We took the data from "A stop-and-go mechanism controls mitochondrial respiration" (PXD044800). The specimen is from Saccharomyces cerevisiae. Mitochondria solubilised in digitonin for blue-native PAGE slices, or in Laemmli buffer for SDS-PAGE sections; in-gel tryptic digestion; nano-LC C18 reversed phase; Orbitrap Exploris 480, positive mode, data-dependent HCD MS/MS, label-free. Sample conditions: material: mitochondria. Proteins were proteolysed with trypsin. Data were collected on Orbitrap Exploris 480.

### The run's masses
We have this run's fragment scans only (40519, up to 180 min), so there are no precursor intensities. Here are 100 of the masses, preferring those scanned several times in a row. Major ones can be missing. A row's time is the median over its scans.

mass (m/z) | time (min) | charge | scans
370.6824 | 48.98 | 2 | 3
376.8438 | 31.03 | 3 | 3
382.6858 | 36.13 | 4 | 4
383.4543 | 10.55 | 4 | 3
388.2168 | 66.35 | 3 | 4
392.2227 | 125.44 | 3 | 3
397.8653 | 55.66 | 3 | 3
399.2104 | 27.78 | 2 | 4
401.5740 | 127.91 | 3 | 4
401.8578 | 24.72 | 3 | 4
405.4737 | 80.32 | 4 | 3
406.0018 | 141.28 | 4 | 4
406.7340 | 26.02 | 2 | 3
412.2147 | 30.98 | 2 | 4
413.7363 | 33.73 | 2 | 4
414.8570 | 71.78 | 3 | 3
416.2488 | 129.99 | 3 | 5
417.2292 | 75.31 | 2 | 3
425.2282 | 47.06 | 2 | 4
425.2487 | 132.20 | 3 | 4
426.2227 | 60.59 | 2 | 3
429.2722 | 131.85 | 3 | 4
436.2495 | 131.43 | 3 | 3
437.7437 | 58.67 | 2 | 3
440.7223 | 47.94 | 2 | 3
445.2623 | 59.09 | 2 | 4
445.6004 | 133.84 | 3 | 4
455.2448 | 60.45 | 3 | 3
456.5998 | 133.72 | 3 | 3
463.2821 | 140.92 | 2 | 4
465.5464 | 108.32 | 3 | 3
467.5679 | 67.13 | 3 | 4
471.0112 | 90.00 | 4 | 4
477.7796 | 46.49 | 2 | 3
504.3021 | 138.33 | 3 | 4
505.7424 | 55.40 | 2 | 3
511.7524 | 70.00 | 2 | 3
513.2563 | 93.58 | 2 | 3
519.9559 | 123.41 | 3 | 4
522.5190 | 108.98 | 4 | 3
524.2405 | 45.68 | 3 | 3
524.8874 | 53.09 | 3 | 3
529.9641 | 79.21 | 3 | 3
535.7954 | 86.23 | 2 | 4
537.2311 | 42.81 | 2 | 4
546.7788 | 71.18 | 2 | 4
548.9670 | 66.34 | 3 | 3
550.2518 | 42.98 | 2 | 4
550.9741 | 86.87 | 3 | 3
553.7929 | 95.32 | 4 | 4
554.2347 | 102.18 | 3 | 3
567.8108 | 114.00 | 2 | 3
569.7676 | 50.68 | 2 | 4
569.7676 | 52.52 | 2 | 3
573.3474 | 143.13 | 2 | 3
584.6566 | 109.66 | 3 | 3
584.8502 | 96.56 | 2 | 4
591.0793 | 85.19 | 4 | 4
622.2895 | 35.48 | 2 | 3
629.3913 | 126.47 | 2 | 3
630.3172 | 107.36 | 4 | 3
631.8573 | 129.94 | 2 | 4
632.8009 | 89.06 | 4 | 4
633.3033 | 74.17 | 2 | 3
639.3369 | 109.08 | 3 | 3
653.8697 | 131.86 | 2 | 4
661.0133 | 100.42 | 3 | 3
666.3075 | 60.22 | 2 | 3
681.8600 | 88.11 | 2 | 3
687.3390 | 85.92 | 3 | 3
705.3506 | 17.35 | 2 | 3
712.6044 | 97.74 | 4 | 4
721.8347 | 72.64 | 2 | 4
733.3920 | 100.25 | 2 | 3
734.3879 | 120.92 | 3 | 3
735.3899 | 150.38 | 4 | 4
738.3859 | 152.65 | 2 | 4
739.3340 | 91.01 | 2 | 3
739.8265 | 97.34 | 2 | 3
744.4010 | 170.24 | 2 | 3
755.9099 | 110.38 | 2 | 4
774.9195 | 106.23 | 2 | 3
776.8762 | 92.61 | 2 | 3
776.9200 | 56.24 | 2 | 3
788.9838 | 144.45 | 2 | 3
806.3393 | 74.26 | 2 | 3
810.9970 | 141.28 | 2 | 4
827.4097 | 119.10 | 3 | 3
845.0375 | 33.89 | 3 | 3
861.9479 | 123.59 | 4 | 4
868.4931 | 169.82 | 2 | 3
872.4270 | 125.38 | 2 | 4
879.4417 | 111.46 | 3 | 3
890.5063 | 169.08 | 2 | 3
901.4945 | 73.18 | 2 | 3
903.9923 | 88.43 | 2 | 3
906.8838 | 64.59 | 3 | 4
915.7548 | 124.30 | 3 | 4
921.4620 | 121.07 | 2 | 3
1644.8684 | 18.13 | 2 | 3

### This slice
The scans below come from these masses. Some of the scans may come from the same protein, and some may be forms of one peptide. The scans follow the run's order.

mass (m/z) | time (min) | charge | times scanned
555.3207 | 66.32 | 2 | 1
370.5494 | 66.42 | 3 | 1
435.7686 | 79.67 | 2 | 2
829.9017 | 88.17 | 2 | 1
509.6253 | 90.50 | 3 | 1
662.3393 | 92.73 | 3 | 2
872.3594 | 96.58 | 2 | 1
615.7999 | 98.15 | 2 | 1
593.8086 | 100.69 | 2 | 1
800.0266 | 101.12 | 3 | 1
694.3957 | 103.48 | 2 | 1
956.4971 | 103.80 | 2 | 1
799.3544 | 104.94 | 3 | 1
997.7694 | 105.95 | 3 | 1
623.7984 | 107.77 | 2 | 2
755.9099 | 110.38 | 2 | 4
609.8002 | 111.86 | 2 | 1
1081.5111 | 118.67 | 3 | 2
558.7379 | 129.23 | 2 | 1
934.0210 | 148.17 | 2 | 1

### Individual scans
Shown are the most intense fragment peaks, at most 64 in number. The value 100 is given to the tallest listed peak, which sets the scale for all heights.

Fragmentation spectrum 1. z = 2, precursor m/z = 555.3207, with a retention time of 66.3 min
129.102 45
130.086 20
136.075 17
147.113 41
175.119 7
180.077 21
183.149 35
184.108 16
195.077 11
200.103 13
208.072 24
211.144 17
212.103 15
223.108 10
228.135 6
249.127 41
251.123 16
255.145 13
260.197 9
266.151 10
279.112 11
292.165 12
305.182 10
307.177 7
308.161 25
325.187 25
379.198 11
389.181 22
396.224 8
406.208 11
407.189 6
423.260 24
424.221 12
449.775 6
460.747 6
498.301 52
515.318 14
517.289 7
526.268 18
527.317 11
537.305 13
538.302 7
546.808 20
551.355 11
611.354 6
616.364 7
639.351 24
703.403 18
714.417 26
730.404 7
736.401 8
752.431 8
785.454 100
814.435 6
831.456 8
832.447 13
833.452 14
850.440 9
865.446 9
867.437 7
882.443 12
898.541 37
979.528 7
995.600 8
Call: NPIAYKYIK [secure, 99%]
Source protein: Cytochrome c oxidase subunit 2 (COX2, P00410)
Peak annotations:
129.102,y1-H2O
130.086,y1-NH3
136.075,Y immonium
147.113,y1
183.149,internal-PI-CO
184.108,a2
195.077,b2-NH3
211.144,internal-PI
212.103,b2
260.197,y2
292.165,internal-YK
307.177,b3-H2O
308.161,b3-NH3
325.187,b3
379.198,b4-NH3
396.224,b4
423.260,y3
449.775,y7^2
498.301,y8^2
526.268,internal-AYKY
546.808,precursor-NH3^2
551.355,y4
714.417,y5
736.401,internal-PIAYKY
785.454,y6
850.440,b7
898.541,y7
995.600,y8

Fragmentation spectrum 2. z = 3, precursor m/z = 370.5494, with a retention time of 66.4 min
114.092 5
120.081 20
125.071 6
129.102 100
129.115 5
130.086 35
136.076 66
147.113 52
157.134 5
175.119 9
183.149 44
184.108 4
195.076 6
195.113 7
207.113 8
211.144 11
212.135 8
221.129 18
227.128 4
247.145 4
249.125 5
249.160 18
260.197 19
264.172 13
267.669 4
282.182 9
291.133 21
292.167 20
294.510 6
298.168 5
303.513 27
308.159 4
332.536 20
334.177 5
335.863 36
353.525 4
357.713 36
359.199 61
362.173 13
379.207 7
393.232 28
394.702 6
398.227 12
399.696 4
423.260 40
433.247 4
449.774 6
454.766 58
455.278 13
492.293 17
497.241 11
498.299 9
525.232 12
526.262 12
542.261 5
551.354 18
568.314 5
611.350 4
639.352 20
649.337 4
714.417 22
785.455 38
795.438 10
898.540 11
The same neutral mass as scan 1, in a different charge state and at about the same time. Recurring here: scan 1's y2, y3, y4, y5, y6, y7, y7^2 and y8^2.
Call: NPIAYKYIK [secure, 99%]
Source protein: Cytochrome c oxidase subunit 2 (COX2, P00410)
Peak annotations:
129.102,y1-H2O
130.086,y1-NH3
136.076,Y immonium
147.113,y1
184.108,a2
195.076,b2-NH3
212.135,y3^2
260.197,y2
267.669,y4-NH3^2
282.182,internal-PIA
308.159,b3-NH3
332.536,y8^3
357.713,y5^2
393.232,y6^2
423.260,y3
449.774,y7^2
498.299,y8^2
526.262,internal-AYKY
542.261,b5-NH3
551.354,y4
568.314,internal-YKYI
714.417,y5
785.455,y6
898.540,y7

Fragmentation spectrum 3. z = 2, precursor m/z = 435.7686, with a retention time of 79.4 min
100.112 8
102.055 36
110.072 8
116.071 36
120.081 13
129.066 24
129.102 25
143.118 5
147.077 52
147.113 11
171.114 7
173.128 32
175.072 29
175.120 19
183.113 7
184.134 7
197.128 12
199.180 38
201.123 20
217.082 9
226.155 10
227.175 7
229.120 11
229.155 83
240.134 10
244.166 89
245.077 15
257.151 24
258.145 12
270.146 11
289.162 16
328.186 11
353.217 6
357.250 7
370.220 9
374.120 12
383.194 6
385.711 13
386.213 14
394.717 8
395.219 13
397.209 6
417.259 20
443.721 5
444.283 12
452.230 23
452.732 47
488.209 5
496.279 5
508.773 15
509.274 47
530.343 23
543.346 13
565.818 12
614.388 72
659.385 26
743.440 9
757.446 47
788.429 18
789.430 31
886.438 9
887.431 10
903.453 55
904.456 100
Call: IE[Methyl]AVSLPK [probable, 90%]
Source protein: Cytochrome c oxidase subunit 2 (COX2, P00410)
Peak annotations:
129.102,y1-H2O
147.113,y1
226.155,y2-H2O
229.155,a2
240.134,internal-AVS-H2O
244.166,y2
257.151,b2
258.145,internal-AVS
328.186,b3
357.250,y3
370.220,y7-H2O^2
444.283,y4
496.279,b5-H2O
543.346,y5
614.388,y6
757.446,y7

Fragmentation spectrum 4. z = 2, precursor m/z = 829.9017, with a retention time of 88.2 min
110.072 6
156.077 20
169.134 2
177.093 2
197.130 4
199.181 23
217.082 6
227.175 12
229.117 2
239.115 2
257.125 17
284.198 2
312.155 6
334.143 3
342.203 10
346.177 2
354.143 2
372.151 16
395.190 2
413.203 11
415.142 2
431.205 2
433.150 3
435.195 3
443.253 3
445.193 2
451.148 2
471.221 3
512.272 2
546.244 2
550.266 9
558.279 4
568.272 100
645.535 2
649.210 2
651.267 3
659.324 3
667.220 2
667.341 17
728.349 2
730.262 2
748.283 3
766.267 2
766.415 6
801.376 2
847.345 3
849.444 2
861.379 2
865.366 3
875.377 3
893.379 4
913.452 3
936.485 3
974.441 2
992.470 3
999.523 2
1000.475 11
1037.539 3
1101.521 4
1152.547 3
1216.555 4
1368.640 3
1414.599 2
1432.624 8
Call: LLDTDTSM[Oxidation]VVPVDTH [secure, 99%]
Source protein: Cytochrome c oxidase subunit 2 (COX2, P00410)
Peak annotations:
110.072,H immonium
156.077,y1
169.134,internal-VP-CO
197.130,internal-VP
199.181,a2
217.082,internal-DT
227.175,b2
229.117,internal-LD
239.115,y2-H2O
257.125,y2
312.155,internal-PVD
334.143,internal-SM[Oxidation]V
342.203,b3
354.143,y3-H2O
372.151,y3
413.203,internal-PVDT
443.253,b4
445.193,internal-LDTD
451.148,internal-DTSM[Oxidation]
471.221,y4
550.266,y5-H2O
558.279,b5
568.272,y5
659.324,b6
667.341,y6
728.349,b7-H2O
766.415,y7
849.444,y8-CH4SO
875.377,b8-H2O
913.452,y8
936.485,y9-CH4SO
974.441,b9-H2O
992.470,b9
1000.475,y9
1101.521,y10
1152.547,y11-CH4SO
1216.555,y11
1414.599,y13-H2O
1432.624,y13

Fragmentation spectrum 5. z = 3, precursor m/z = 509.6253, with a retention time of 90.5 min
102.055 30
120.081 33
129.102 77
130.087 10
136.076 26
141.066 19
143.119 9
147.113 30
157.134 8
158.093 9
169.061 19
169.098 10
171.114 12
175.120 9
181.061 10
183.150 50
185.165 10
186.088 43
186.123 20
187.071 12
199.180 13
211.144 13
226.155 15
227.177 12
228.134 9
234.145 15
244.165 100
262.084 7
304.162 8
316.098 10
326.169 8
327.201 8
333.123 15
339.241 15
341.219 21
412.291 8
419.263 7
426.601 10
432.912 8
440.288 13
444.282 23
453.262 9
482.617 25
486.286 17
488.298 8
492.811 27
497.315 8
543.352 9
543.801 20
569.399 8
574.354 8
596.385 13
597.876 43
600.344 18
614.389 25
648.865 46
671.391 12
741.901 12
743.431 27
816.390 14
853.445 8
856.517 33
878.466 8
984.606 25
Against scan 3, this peptide measures about 656.33 Da heavier. The peaks in common include that scan's y1, y2, y4, y5 and y6.
Call: ANM[Oxidation]PIKIEAVSLPK [secure, 99%]
Source protein: Cytochrome c oxidase subunit 2 (COX2, P00410)
Peak annotations:
102.055,E immonium
129.102,y1-H2O
130.087,y1-NH3
147.113,y1
158.093,a2
169.061,b2-NH3
186.088,b2
226.155,y2-H2O
244.165,y2
316.098,b3-NH3
333.123,b3
339.241,y3-H2O
444.282,y4
492.811,y9^2
543.352,y5
596.385,y6-H2O
597.876,y11^2
614.389,y6
671.391,y12^2
743.431,y7
856.517,y8
984.606,y9

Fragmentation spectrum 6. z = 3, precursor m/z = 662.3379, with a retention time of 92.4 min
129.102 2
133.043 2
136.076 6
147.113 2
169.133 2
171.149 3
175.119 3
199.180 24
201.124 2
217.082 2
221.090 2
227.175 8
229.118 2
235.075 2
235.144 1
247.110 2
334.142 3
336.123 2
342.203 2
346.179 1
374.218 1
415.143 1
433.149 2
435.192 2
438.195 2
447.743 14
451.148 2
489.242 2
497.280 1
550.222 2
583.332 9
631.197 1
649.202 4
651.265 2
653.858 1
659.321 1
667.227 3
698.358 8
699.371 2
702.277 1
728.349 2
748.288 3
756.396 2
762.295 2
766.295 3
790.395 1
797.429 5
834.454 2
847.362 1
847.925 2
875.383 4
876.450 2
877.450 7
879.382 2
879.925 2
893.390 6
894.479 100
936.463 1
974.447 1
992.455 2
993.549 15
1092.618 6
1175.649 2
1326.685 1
Against scan 4, the neutral mass is about 326.20 Da heavier. Recurring here: scan 4's b2, b3, b6 and b9. Shifted by that mass: that scan's y2 to 583.332 (y4 here), y3 to 698.358 (y5 here), y4 to 797.429 (y6 here), y5 to 894.479 (y7 here), y6 to 993.549 (y8 here).
Call: LLDTDTSM[Oxidation]VVPVDTH[Carbamidomethyl]IR [favoured, 70%]
Source protein: Cytochrome c oxidase subunit 2 (COX2, P00410), if the peptide is right
Peak annotations:
175.119,y1
199.180,a2
201.124,internal-LD-CO
217.082,internal-DT
227.175,b2
229.118,internal-LD
235.075,internal-SM[Oxidation]
247.110,internal-M[Oxidation]V
334.142,internal-SM[Oxidation]V
336.123,internal-TSM[Oxidation]
342.203,b3
346.179,internal-M[Oxidation]VV
435.192,internal-TSM[Oxidation]V
447.743,y7^2
451.148,internal-DTSM[Oxidation]
497.280,y8^2
583.332,y4
659.321,b6
698.358,y5
728.349,b7-H2O
797.429,y6
847.925,y15-CH4SO^2
875.383,b8-H2O
877.450,y7-NH3
879.925,y15^2
893.390,b8
894.479,y7
936.463,y16^2
974.447,b9-H2O
992.455,b9
993.549,y8
1092.618,y9
1175.649,y10-CH4SO
1326.685,y11

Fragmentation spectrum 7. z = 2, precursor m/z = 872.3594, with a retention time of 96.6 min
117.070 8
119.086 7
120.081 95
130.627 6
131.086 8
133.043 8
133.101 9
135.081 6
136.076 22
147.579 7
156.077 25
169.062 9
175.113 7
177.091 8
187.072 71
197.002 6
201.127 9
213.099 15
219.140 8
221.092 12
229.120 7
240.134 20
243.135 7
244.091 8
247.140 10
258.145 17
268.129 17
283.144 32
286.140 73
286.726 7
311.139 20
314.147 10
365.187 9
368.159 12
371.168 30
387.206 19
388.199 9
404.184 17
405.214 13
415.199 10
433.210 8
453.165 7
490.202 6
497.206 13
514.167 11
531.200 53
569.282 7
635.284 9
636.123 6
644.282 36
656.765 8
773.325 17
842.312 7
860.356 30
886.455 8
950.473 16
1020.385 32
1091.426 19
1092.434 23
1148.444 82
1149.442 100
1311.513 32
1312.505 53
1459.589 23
Call: EGVFYGAC[Carbamidomethyl]SELC[Carbamidomethyl]GTGH [secure, 99%]
Source protein: Cytochrome c oxidase subunit 2 (COX2, P00410)
Peak annotations:
120.081,F immonium
133.043,C(cam) immonium
136.076,Y immonium
156.077,y1
169.062,b2-H2O
187.072,b2
213.099,y2
221.092,internal-YG
243.135,internal-EL
258.145,a3
268.129,b3-H2O
283.144,internal-FY-CO
286.140,b3
311.139,internal-FY
314.147,y3
368.159,internal-FYG
371.168,y4
405.214,a4
415.199,b4-H2O
433.210,b4
531.200,y5
635.284,b6-H2O
644.282,y6
773.325,y7
860.356,y8
1020.385,y9
1091.426,y10
1092.434,y10 M+1
1148.444,y11
1149.442,y11 M+1
1311.513,y12

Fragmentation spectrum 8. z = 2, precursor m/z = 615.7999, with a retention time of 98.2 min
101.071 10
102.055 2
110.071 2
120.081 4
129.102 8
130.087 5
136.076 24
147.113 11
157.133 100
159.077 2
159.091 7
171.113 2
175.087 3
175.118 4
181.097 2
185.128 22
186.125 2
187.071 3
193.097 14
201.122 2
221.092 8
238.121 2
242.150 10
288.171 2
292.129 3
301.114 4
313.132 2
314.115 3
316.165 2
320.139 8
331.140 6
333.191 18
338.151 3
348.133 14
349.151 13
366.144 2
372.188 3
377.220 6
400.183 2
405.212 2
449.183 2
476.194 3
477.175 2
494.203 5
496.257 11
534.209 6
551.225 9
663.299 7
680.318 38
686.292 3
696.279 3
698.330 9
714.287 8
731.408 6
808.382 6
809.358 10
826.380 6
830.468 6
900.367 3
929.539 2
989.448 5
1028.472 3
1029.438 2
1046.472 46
Call: AIGYQW[Oxidation]YWK [probable, 90%]
Source protein: Cytochrome c oxidase subunit 2 (COX2, P00410)
Peak annotations:
101.071,Q immonium
129.102,y1-H2O
130.087,y1-NH3
136.076,Y immonium
147.113,y1
157.133,a2
159.091,W immonium
171.113,internal-IG
185.128,b2
193.097,internal-GY-CO
221.092,internal-GY
242.150,b3
292.129,internal-YQ
316.165,y2-NH3
331.140,internal-QW[Oxidation]
333.191,y2
338.151,internal-W[Oxidation]Y-CO
349.151,internal-GYQ
366.144,internal-W[Oxidation]Y
377.220,a4
405.212,b4
494.203,internal-YQW[Oxidation]
496.257,y3
551.225,internal-GYQW[Oxidation]
680.318,y4-H2O
698.330,y4
809.358,y5-NH3
826.380,y5
989.448,y6
1029.438,y7-NH3
1046.472,y7

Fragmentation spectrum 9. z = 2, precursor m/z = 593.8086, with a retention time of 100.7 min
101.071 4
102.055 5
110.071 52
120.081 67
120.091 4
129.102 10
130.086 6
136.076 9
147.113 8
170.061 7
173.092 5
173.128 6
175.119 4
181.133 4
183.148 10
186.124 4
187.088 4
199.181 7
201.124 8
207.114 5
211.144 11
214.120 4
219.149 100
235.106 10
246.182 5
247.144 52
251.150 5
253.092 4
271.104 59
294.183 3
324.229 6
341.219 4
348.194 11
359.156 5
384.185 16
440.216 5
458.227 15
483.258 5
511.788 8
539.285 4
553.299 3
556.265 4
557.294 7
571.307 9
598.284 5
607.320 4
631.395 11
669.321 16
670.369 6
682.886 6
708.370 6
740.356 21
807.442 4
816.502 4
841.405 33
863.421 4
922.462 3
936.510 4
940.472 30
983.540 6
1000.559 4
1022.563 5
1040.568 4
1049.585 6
Call: FVVTAADVIHD [secure, 99%]
Source protein: Cytochrome c oxidase subunit 2 (COX2, P00410)
Peak annotations:
110.071,H immonium
120.081,F immonium
173.092,internal-TA
173.128,internal-VT-CO
201.124,internal-VT
219.149,a2
247.144,b2
251.150,internal-IH
253.092,y2-H2O
271.104,y2
359.156,internal-TAAD
384.185,y3
483.258,y4
598.284,y5
669.321,y6
740.356,y7
841.405,y8
922.462,y9-H2O
940.472,y9

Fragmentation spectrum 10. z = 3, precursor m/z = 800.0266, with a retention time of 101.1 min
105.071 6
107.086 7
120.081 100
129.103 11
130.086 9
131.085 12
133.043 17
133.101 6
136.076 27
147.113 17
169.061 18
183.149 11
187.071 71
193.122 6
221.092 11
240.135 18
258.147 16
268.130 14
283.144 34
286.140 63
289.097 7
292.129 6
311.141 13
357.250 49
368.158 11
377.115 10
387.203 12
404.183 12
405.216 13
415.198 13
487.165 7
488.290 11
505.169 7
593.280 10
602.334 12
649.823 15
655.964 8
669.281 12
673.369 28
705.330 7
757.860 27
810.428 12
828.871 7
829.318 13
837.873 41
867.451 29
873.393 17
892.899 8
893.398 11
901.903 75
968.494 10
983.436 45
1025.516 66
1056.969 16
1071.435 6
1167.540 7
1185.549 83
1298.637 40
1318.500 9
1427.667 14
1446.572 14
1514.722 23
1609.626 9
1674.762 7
Compared with scan 7, the neutral mass is about 654.35 Da heavier. Shared peaks include that scan's b2 and b3. Shifted by that mass: that scan's y1 to 810.428 (y7 here), y2 to 867.451 (y8 here), y3 to 968.494 (y9 here), y4 to 1025.516 (y10 here), y5 to 1185.549 (y11 here).
Call: EGVFYGAC[Carbamidomethyl]SELC[Carbamidomethyl]GTGHANMPIK [secure, 99%]
Source protein: Cytochrome c oxidase subunit 2 (COX2, P00410)
Peak annotations:
120.081,F immonium
129.103,y1-H2O
130.086,y1-NH3
133.043,C(cam) immonium
136.076,Y immonium
147.113,y1
169.061,b2-H2O
187.071,b2
221.092,internal-YG
258.147,a3
268.130,b3-H2O
283.144,internal-FY-CO
286.140,b3
289.097,internal-GAC[Carbamidomethyl]
292.129,internal-YGA
311.141,internal-FY
357.250,y3
368.158,internal-FYG
377.115,internal-C[Carbamidomethyl]SE
415.198,b4-H2O
488.290,y4
593.280,y11^2
602.334,y5
649.823,y12^2
673.369,y6
705.330,y13-H2O^2
757.860,y14^2
810.428,y7
828.871,y15-H2O^2
837.873,y15^2
867.451,y8
873.393,y16^2
892.899,y17-H2O^2
893.398,y17-NH3^2
901.903,y17^2
968.494,y9
983.436,y18^2
1025.516,y10
1056.969,y19^2
1167.540,y11-H2O
1185.549,y11
1298.637,y12
1427.667,y13
1514.722,y14

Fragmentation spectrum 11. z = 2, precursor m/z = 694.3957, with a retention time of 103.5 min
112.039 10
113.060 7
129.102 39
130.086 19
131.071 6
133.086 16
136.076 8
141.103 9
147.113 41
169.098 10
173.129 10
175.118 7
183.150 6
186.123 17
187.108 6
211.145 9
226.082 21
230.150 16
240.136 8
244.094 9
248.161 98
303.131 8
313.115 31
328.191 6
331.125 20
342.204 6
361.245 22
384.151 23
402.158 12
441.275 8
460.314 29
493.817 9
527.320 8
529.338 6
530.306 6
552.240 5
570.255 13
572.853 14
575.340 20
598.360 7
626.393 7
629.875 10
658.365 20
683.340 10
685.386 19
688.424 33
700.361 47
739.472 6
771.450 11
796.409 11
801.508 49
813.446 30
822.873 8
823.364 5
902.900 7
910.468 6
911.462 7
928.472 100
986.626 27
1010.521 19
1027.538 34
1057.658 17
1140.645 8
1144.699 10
Call: no peptide assigned

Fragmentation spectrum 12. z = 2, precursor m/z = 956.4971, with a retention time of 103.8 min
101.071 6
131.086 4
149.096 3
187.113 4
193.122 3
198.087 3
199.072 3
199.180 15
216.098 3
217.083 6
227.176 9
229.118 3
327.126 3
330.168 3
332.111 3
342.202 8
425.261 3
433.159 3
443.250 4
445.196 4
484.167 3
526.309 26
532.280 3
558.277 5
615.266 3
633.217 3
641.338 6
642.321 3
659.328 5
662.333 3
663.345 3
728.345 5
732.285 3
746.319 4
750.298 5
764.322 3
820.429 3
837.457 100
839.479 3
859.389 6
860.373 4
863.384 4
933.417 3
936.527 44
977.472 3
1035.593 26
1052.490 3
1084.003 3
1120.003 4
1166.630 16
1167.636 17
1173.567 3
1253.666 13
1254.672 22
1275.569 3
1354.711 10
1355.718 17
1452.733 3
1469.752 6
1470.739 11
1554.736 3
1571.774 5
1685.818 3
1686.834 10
Compared with scan 4, the neutral mass is about 253.19 Da heavier. The peaks in common include that scan's b2, b3, b4, b5 and b6. Shifted by that mass: scan 4's y8 to 1166.630 (y10 here), y9 to 1253.666 (y11 here), y10 to 1354.711 (y12 here), y11 to 1469.752 (y13 here), y13 to 1685.818 (y15 here).
Call: LLDTDTSMVVPVDTHIR [secure, 99%]
Source protein: Cytochrome c oxidase subunit 2 (COX2, P00410)
Peak annotations:
199.072,internal-DT-H2O
199.180,a2
217.083,internal-DT
227.176,b2
229.118,internal-LD
330.168,internal-LDT
332.111,internal-DTD
342.202,b3
425.261,y3
433.159,internal-DTDT
443.250,b4
445.196,internal-LDTD
526.309,y4
558.277,b5
641.338,y5
659.328,b6
663.345,internal-PVDTHI
728.345,b7-H2O
820.429,y7-NH3
837.457,y7
859.389,b8-H2O
936.527,y8
1035.593,y9
1166.630,y10
1167.636,y10 M+1
1253.666,y11
1354.711,y12
1469.752,y13
1685.818,y15

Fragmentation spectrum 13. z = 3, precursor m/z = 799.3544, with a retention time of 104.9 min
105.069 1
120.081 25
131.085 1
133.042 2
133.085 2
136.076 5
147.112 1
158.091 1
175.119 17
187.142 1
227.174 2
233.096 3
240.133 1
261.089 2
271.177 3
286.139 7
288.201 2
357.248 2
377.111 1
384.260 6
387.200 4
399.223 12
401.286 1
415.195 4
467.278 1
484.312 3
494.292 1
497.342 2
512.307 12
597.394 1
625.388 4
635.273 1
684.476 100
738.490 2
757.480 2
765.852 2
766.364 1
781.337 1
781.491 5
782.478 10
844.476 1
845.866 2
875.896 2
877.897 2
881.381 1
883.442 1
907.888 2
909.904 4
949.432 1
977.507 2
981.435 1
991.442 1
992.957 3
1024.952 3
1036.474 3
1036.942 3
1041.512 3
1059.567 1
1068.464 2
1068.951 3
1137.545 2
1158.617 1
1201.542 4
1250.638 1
Call: [Glu->pyro-Glu]-EGVFYGAC[Carbamidomethyl]SELC[Carbamidomethyl]GTGHANM[Oxidation]PIK [uncertain, 55%]
Source protein: Cytochrome c oxidase subunit 2 (COX2, P00410), if the peptide is right
Peak annotations:
120.081,F immonium
133.042,C(cam) immonium
136.076,Y immonium
147.112,y1
240.133,a3
357.248,y3
387.200,a4
415.195,b4
635.273,b6
765.852,y14^2
845.866,y15^2
877.897,y17-CH4SO^2
881.381,y16^2
883.442,y8
909.904,y17^2
977.507,y10-CH4SO
1041.512,y10
1137.545,y11-CH4SO
1201.542,y11

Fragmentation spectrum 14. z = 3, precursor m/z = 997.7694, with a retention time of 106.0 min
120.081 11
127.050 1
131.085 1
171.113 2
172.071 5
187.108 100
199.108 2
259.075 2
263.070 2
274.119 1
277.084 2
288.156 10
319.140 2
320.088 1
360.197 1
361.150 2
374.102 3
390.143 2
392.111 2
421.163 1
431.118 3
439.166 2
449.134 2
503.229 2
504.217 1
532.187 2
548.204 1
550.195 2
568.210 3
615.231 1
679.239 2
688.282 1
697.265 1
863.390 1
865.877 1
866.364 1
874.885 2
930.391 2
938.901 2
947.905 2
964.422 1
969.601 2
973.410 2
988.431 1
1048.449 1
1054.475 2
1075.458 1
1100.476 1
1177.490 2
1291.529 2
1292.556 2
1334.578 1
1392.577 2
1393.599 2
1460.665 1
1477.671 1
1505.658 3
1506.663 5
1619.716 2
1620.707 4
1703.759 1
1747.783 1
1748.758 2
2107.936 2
Call: none found

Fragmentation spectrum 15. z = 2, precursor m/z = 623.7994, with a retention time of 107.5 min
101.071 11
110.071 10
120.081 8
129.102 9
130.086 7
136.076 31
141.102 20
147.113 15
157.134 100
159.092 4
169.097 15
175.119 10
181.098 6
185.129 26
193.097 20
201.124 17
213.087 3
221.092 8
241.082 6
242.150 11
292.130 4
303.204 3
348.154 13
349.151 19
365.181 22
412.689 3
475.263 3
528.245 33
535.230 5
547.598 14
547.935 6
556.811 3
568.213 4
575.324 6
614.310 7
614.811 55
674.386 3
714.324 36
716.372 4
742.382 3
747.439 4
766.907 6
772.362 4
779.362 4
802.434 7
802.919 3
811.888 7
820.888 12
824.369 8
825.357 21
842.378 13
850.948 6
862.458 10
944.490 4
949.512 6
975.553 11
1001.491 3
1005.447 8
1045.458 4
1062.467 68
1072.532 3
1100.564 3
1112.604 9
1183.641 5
Against scan 8, this peptide measures about 16.00 Da heavier. Recurring here: scan 8's b2, b3 and y1. Moved by the same mass: scan 8's y4 to 714.324, y5 to 842.378, y6 to 1005.447, y7 to 1062.467.
Call: AIGYQWYW[Dioxidation]K [probable, 90%]
Source protein: Cytochrome c oxidase subunit 2 (COX2, P00410)
Peak annotations:
101.071,Q immonium
129.102,y1-H2O
130.086,y1-NH3
136.076,Y immonium
147.113,y1
157.134,a2
159.092,W immonium
185.129,b2
193.097,internal-GY-CO
221.092,internal-GY
242.150,b3
292.130,internal-YQ
348.154,y2-NH3
349.151,y4-NH3^2
365.181,y2
528.245,y3
535.230,internal-GYQW
714.324,y4
825.357,y5-NH3
842.378,y5
1005.447,y6
1062.467,y7

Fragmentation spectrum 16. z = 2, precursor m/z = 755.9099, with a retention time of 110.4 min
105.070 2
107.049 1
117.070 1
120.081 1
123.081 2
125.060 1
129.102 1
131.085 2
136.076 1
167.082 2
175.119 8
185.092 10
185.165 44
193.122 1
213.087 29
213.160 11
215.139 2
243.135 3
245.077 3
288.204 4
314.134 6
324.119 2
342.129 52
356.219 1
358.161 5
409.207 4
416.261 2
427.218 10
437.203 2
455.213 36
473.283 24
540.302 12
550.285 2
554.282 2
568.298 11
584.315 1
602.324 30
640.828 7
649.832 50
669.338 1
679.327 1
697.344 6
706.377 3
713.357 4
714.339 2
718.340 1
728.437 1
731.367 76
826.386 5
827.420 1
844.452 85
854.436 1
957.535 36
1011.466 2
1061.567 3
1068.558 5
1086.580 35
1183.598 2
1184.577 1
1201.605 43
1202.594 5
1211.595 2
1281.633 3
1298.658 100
Call: VIPDELLEEGQLR [secure, 99%]
Source protein: Cytochrome c oxidase subunit 2 (COX2, P00410)
Peak annotations:
175.119,y1
185.092,internal-PD-CO
185.165,a2
213.087,internal-PD
213.160,b2
215.139,internal-EL-CO
243.135,internal-EL
245.077,internal-DE
288.204,y2
324.119,internal-PDE-H2O
342.129,internal-PDE
356.219,internal-ELL
358.161,internal-DEL
416.261,y3
455.213,internal-IPDE
473.283,y4
554.282,b5
568.298,internal-PDELL
584.315,y5-H2O
602.324,y5
640.828,y11-H2O^2
649.832,y11^2
697.344,internal-PDELLE
706.377,y12^2
713.357,y6-H2O
714.339,y6-NH3
731.367,y6
827.420,y7-NH3
844.452,y7
957.535,y8
1068.558,y9-H2O
1086.580,y9
1183.598,y10-H2O
1184.577,y10-NH3
1201.605,y10
1281.633,y11-NH3
1298.658,y11

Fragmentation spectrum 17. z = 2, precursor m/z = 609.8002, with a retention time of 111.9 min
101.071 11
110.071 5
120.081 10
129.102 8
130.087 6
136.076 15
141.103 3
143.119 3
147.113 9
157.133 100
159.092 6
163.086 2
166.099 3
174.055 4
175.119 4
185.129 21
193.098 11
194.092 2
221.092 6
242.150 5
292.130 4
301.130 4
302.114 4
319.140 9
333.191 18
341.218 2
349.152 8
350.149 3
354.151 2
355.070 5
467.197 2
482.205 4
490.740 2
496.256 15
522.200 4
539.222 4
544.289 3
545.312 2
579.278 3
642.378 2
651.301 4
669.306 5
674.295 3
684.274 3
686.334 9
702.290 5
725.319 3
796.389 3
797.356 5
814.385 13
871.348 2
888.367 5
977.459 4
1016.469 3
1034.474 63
Relative to scan 8, the neutral mass is about 12.00 Da lighter. The peaks in common include scan 8's b2, b3, y1, y2 and y3. Shifted by that mass: that scan's y4 to 686.334, y5 to 814.385, y6 to 977.459, y7 to 1034.474.
Call: AIGYQW[Trp->Kynurenin]YWK [probable, 90%]
Source protein: Cytochrome c oxidase subunit 2 (COX2, P00410)
Peak annotations:
101.071,Q immonium
129.102,y1-H2O
130.087,y1-NH3
136.076,Y immonium
147.113,y1
157.133,a2
159.092,W immonium
185.129,b2
193.098,internal-GY-CO
221.092,internal-GY
242.150,b3
292.130,internal-YQ
319.140,internal-QW[Trp->Kynurenin]
333.191,y2
349.152,internal-GYQ
350.149,internal-YW
482.205,internal-YQW[Trp->Kynurenin]
496.256,y3
539.222,internal-GYQW[Trp->Kynurenin]
669.306,y4-NH3
686.334,y4
797.356,y5-NH3
814.385,y5
977.459,y6
1034.474,y7

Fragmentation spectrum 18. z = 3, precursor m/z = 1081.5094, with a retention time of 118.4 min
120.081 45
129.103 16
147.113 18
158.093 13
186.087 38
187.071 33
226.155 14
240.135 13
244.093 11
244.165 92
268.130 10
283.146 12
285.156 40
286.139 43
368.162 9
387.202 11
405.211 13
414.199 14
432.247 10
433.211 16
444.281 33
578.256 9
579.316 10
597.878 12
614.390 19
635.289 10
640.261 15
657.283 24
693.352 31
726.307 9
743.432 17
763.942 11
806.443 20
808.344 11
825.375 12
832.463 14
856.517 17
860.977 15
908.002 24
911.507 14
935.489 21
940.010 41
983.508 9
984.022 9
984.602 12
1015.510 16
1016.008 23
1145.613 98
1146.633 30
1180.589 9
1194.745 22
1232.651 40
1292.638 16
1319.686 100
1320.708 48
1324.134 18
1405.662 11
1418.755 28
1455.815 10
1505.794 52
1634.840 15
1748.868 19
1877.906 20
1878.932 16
Compared with scan 5, this peptide measures about 1715.65 Da heavier. Shared peaks include scan 5's y1, y2, y4, y6, y7, y8, y9 and y11^2.
Call: EGVFYGAC[Carbamidomethyl]SELC[Trioxidation]GTGHANM[Oxidation]PIKIEAVSLPK [probable, 90%]
Source protein: Cytochrome c oxidase subunit 2 (COX2, P00410)
Peak annotations:
120.081,F immonium
129.103,y1-H2O
147.113,y1
187.071,b2
226.155,y2-H2O
244.165,y2
268.130,b3-H2O
286.139,b3
368.162,internal-FYG
405.211,a4
433.211,b4
444.281,y4
578.256,b5-H2O
597.878,y11^2
614.390,y6
635.289,b6-H2O
743.432,y7
763.942,y14^2
832.463,y15^2
856.517,y8
860.977,y16^2
911.507,y17^2
940.010,y18^2
983.508,y19-CH4SO^2
984.602,y9
1015.510,y19^2
1016.008,y19^2 M+1
1194.745,y11
1324.134,y25^2
1405.662,y26^2
1455.815,y13

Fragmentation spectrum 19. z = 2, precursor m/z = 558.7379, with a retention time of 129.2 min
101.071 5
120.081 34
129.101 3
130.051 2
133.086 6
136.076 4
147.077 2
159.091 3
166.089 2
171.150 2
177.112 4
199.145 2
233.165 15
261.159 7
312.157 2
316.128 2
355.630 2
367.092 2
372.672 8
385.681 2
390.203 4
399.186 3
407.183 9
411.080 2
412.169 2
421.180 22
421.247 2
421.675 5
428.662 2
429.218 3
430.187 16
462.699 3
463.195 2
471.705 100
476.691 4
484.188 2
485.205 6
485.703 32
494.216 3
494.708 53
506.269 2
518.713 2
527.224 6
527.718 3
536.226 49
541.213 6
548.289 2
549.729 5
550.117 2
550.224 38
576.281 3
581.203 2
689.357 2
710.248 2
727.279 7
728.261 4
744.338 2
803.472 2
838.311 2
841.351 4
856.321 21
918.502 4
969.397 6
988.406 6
Call: FLEWLNEQ with a calcium ion in place of two protons (+37.947 Da) (unlocalised) [favoured, 75%]
Source protein: Cytochrome c oxidase subunit 2 (COX2, P00410), if the peptide is right
Peak annotations:
101.071,Q immonium
120.081,F immonium
130.051,y1-NH3
147.077,y1
159.091,W immonium
233.165,a2
261.159,b2
390.203,b3
411.080,y3-NH3
548.289,a4
549.729,precursor-H2O^2
550.224,precursor-NH3^2
576.281,b4
581.203,internal-WLNE[Cation:Ca]
689.357,b5
710.248,y5-NH3
727.279,y5
838.311,y6-H2O
856.321,y6
969.397,y7

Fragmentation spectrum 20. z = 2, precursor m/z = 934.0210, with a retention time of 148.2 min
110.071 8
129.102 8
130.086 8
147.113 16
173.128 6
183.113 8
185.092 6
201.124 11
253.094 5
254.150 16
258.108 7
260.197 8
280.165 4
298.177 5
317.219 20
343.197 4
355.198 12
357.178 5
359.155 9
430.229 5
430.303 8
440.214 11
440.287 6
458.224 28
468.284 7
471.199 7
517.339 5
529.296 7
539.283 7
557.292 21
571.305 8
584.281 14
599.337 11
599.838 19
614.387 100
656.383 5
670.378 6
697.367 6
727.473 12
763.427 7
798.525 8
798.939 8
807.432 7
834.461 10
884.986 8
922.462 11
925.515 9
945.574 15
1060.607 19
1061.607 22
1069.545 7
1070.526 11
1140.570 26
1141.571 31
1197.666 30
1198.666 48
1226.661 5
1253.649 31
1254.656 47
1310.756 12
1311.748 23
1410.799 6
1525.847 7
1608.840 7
Call: VTAADVIHDFAIPSLGIK [secure, 99%]
Source protein: Cytochrome c oxidase subunit 2 (COX2, P00410)
Peak annotations:
110.071,H immonium
129.102,y1-H2O
130.086,y1-NH3
147.113,y1
173.128,a2
183.113,b2-H2O
185.092,internal-PS
201.124,b2
253.094,internal-HD
254.150,b3-H2O
258.108,internal-AAD
260.197,y2
280.165,internal-IPS-H2O
298.177,internal-IPS
317.219,y3
343.197,b4
355.198,internal-PSLG
357.178,internal-AADV
359.155,internal-TAAD
430.229,a5
430.303,y4
440.214,b5-H2O
458.224,b5
468.284,internal-PSLGI
471.199,internal-HDFA
517.339,y5
529.296,a6
539.283,b6-H2O
557.292,b6
599.337,y11^2
614.387,y6
670.378,b7
727.473,y7
807.432,b8
922.462,b9
925.515,precursor-NH3^2
945.574,y9
1060.607,y10
1061.607,y10 M+1
1069.545,b10
1140.570,b11
1141.571,b11 M+1
1197.666,y11
1253.649,b12
1254.656,b12 M+1
1310.756,y12

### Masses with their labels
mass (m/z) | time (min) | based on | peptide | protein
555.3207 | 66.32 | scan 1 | NPIAYKYIK | COX2
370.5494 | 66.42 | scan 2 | NPIAYKYIK | COX2
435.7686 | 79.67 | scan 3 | IE[Methyl]AVSLPK | COX2
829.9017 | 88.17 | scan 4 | LLDTDTSM[Oxidation]VVPVDTH | COX2
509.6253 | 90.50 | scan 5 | ANM[Oxidation]PIKIEAVSLPK | COX2
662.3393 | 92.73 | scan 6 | LLDTDTSM[Oxidation]VVPVDTH[Carbamidomethyl]IR (uncertain) | COX2, if the peptide is right
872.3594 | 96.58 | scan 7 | EGVFYGAC[Carbamidomethyl]SELC[Carbamidomethyl]GTGH | COX2
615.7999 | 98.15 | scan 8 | AIGYQW[Oxidation]YWK | COX2
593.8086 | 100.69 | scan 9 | FVVTAADVIHD | COX2
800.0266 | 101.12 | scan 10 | EGVFYGAC[Carbamidomethyl]SELC[Carbamidomethyl]GTGHANMPIK | COX2
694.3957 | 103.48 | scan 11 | no label | -
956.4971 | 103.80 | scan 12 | LLDTDTSMVVPVDTHIR | COX2
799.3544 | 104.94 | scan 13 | [Glu->pyro-Glu]-EGVFYGAC[Carbamidomethyl]SELC[Carbamidomethyl]GTGHANM[Oxidation]PIK (uncertain) | COX2, if the peptide is right
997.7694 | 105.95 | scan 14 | no label | -
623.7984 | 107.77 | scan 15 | AIGYQWYW[Dioxidation]K | COX2
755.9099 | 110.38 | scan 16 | VIPDELLEEGQLR | COX2
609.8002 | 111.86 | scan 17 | AIGYQW[Trp->Kynurenin]YWK | COX2
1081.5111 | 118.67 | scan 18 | EGVFYGAC[Carbamidomethyl]SELC[Trioxidation]GTGHANM[Oxidation]PIKIEAVSLPK | COX2
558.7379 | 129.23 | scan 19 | FLEWLNEQ plus a calcium ion in place of two protons (+37.947 Da), site not determined (uncertain) | COX2, if the peptide is right
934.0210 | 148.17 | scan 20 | VTAADVIHDFAIPSLGIK | COX2

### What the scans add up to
- Scans 1, 2, 3, 4, 5, 7, 8, 9, 10, 12, 15, 16, 17, 18 and 20: 12 peptides of Cytochrome c oxidase subunit 2 (COX2, P00410). These scans cover residues 68-76, 119-127, 147-196 and 214-243 of its 251 residues. Scans 6, 13 and 19 may belong here too.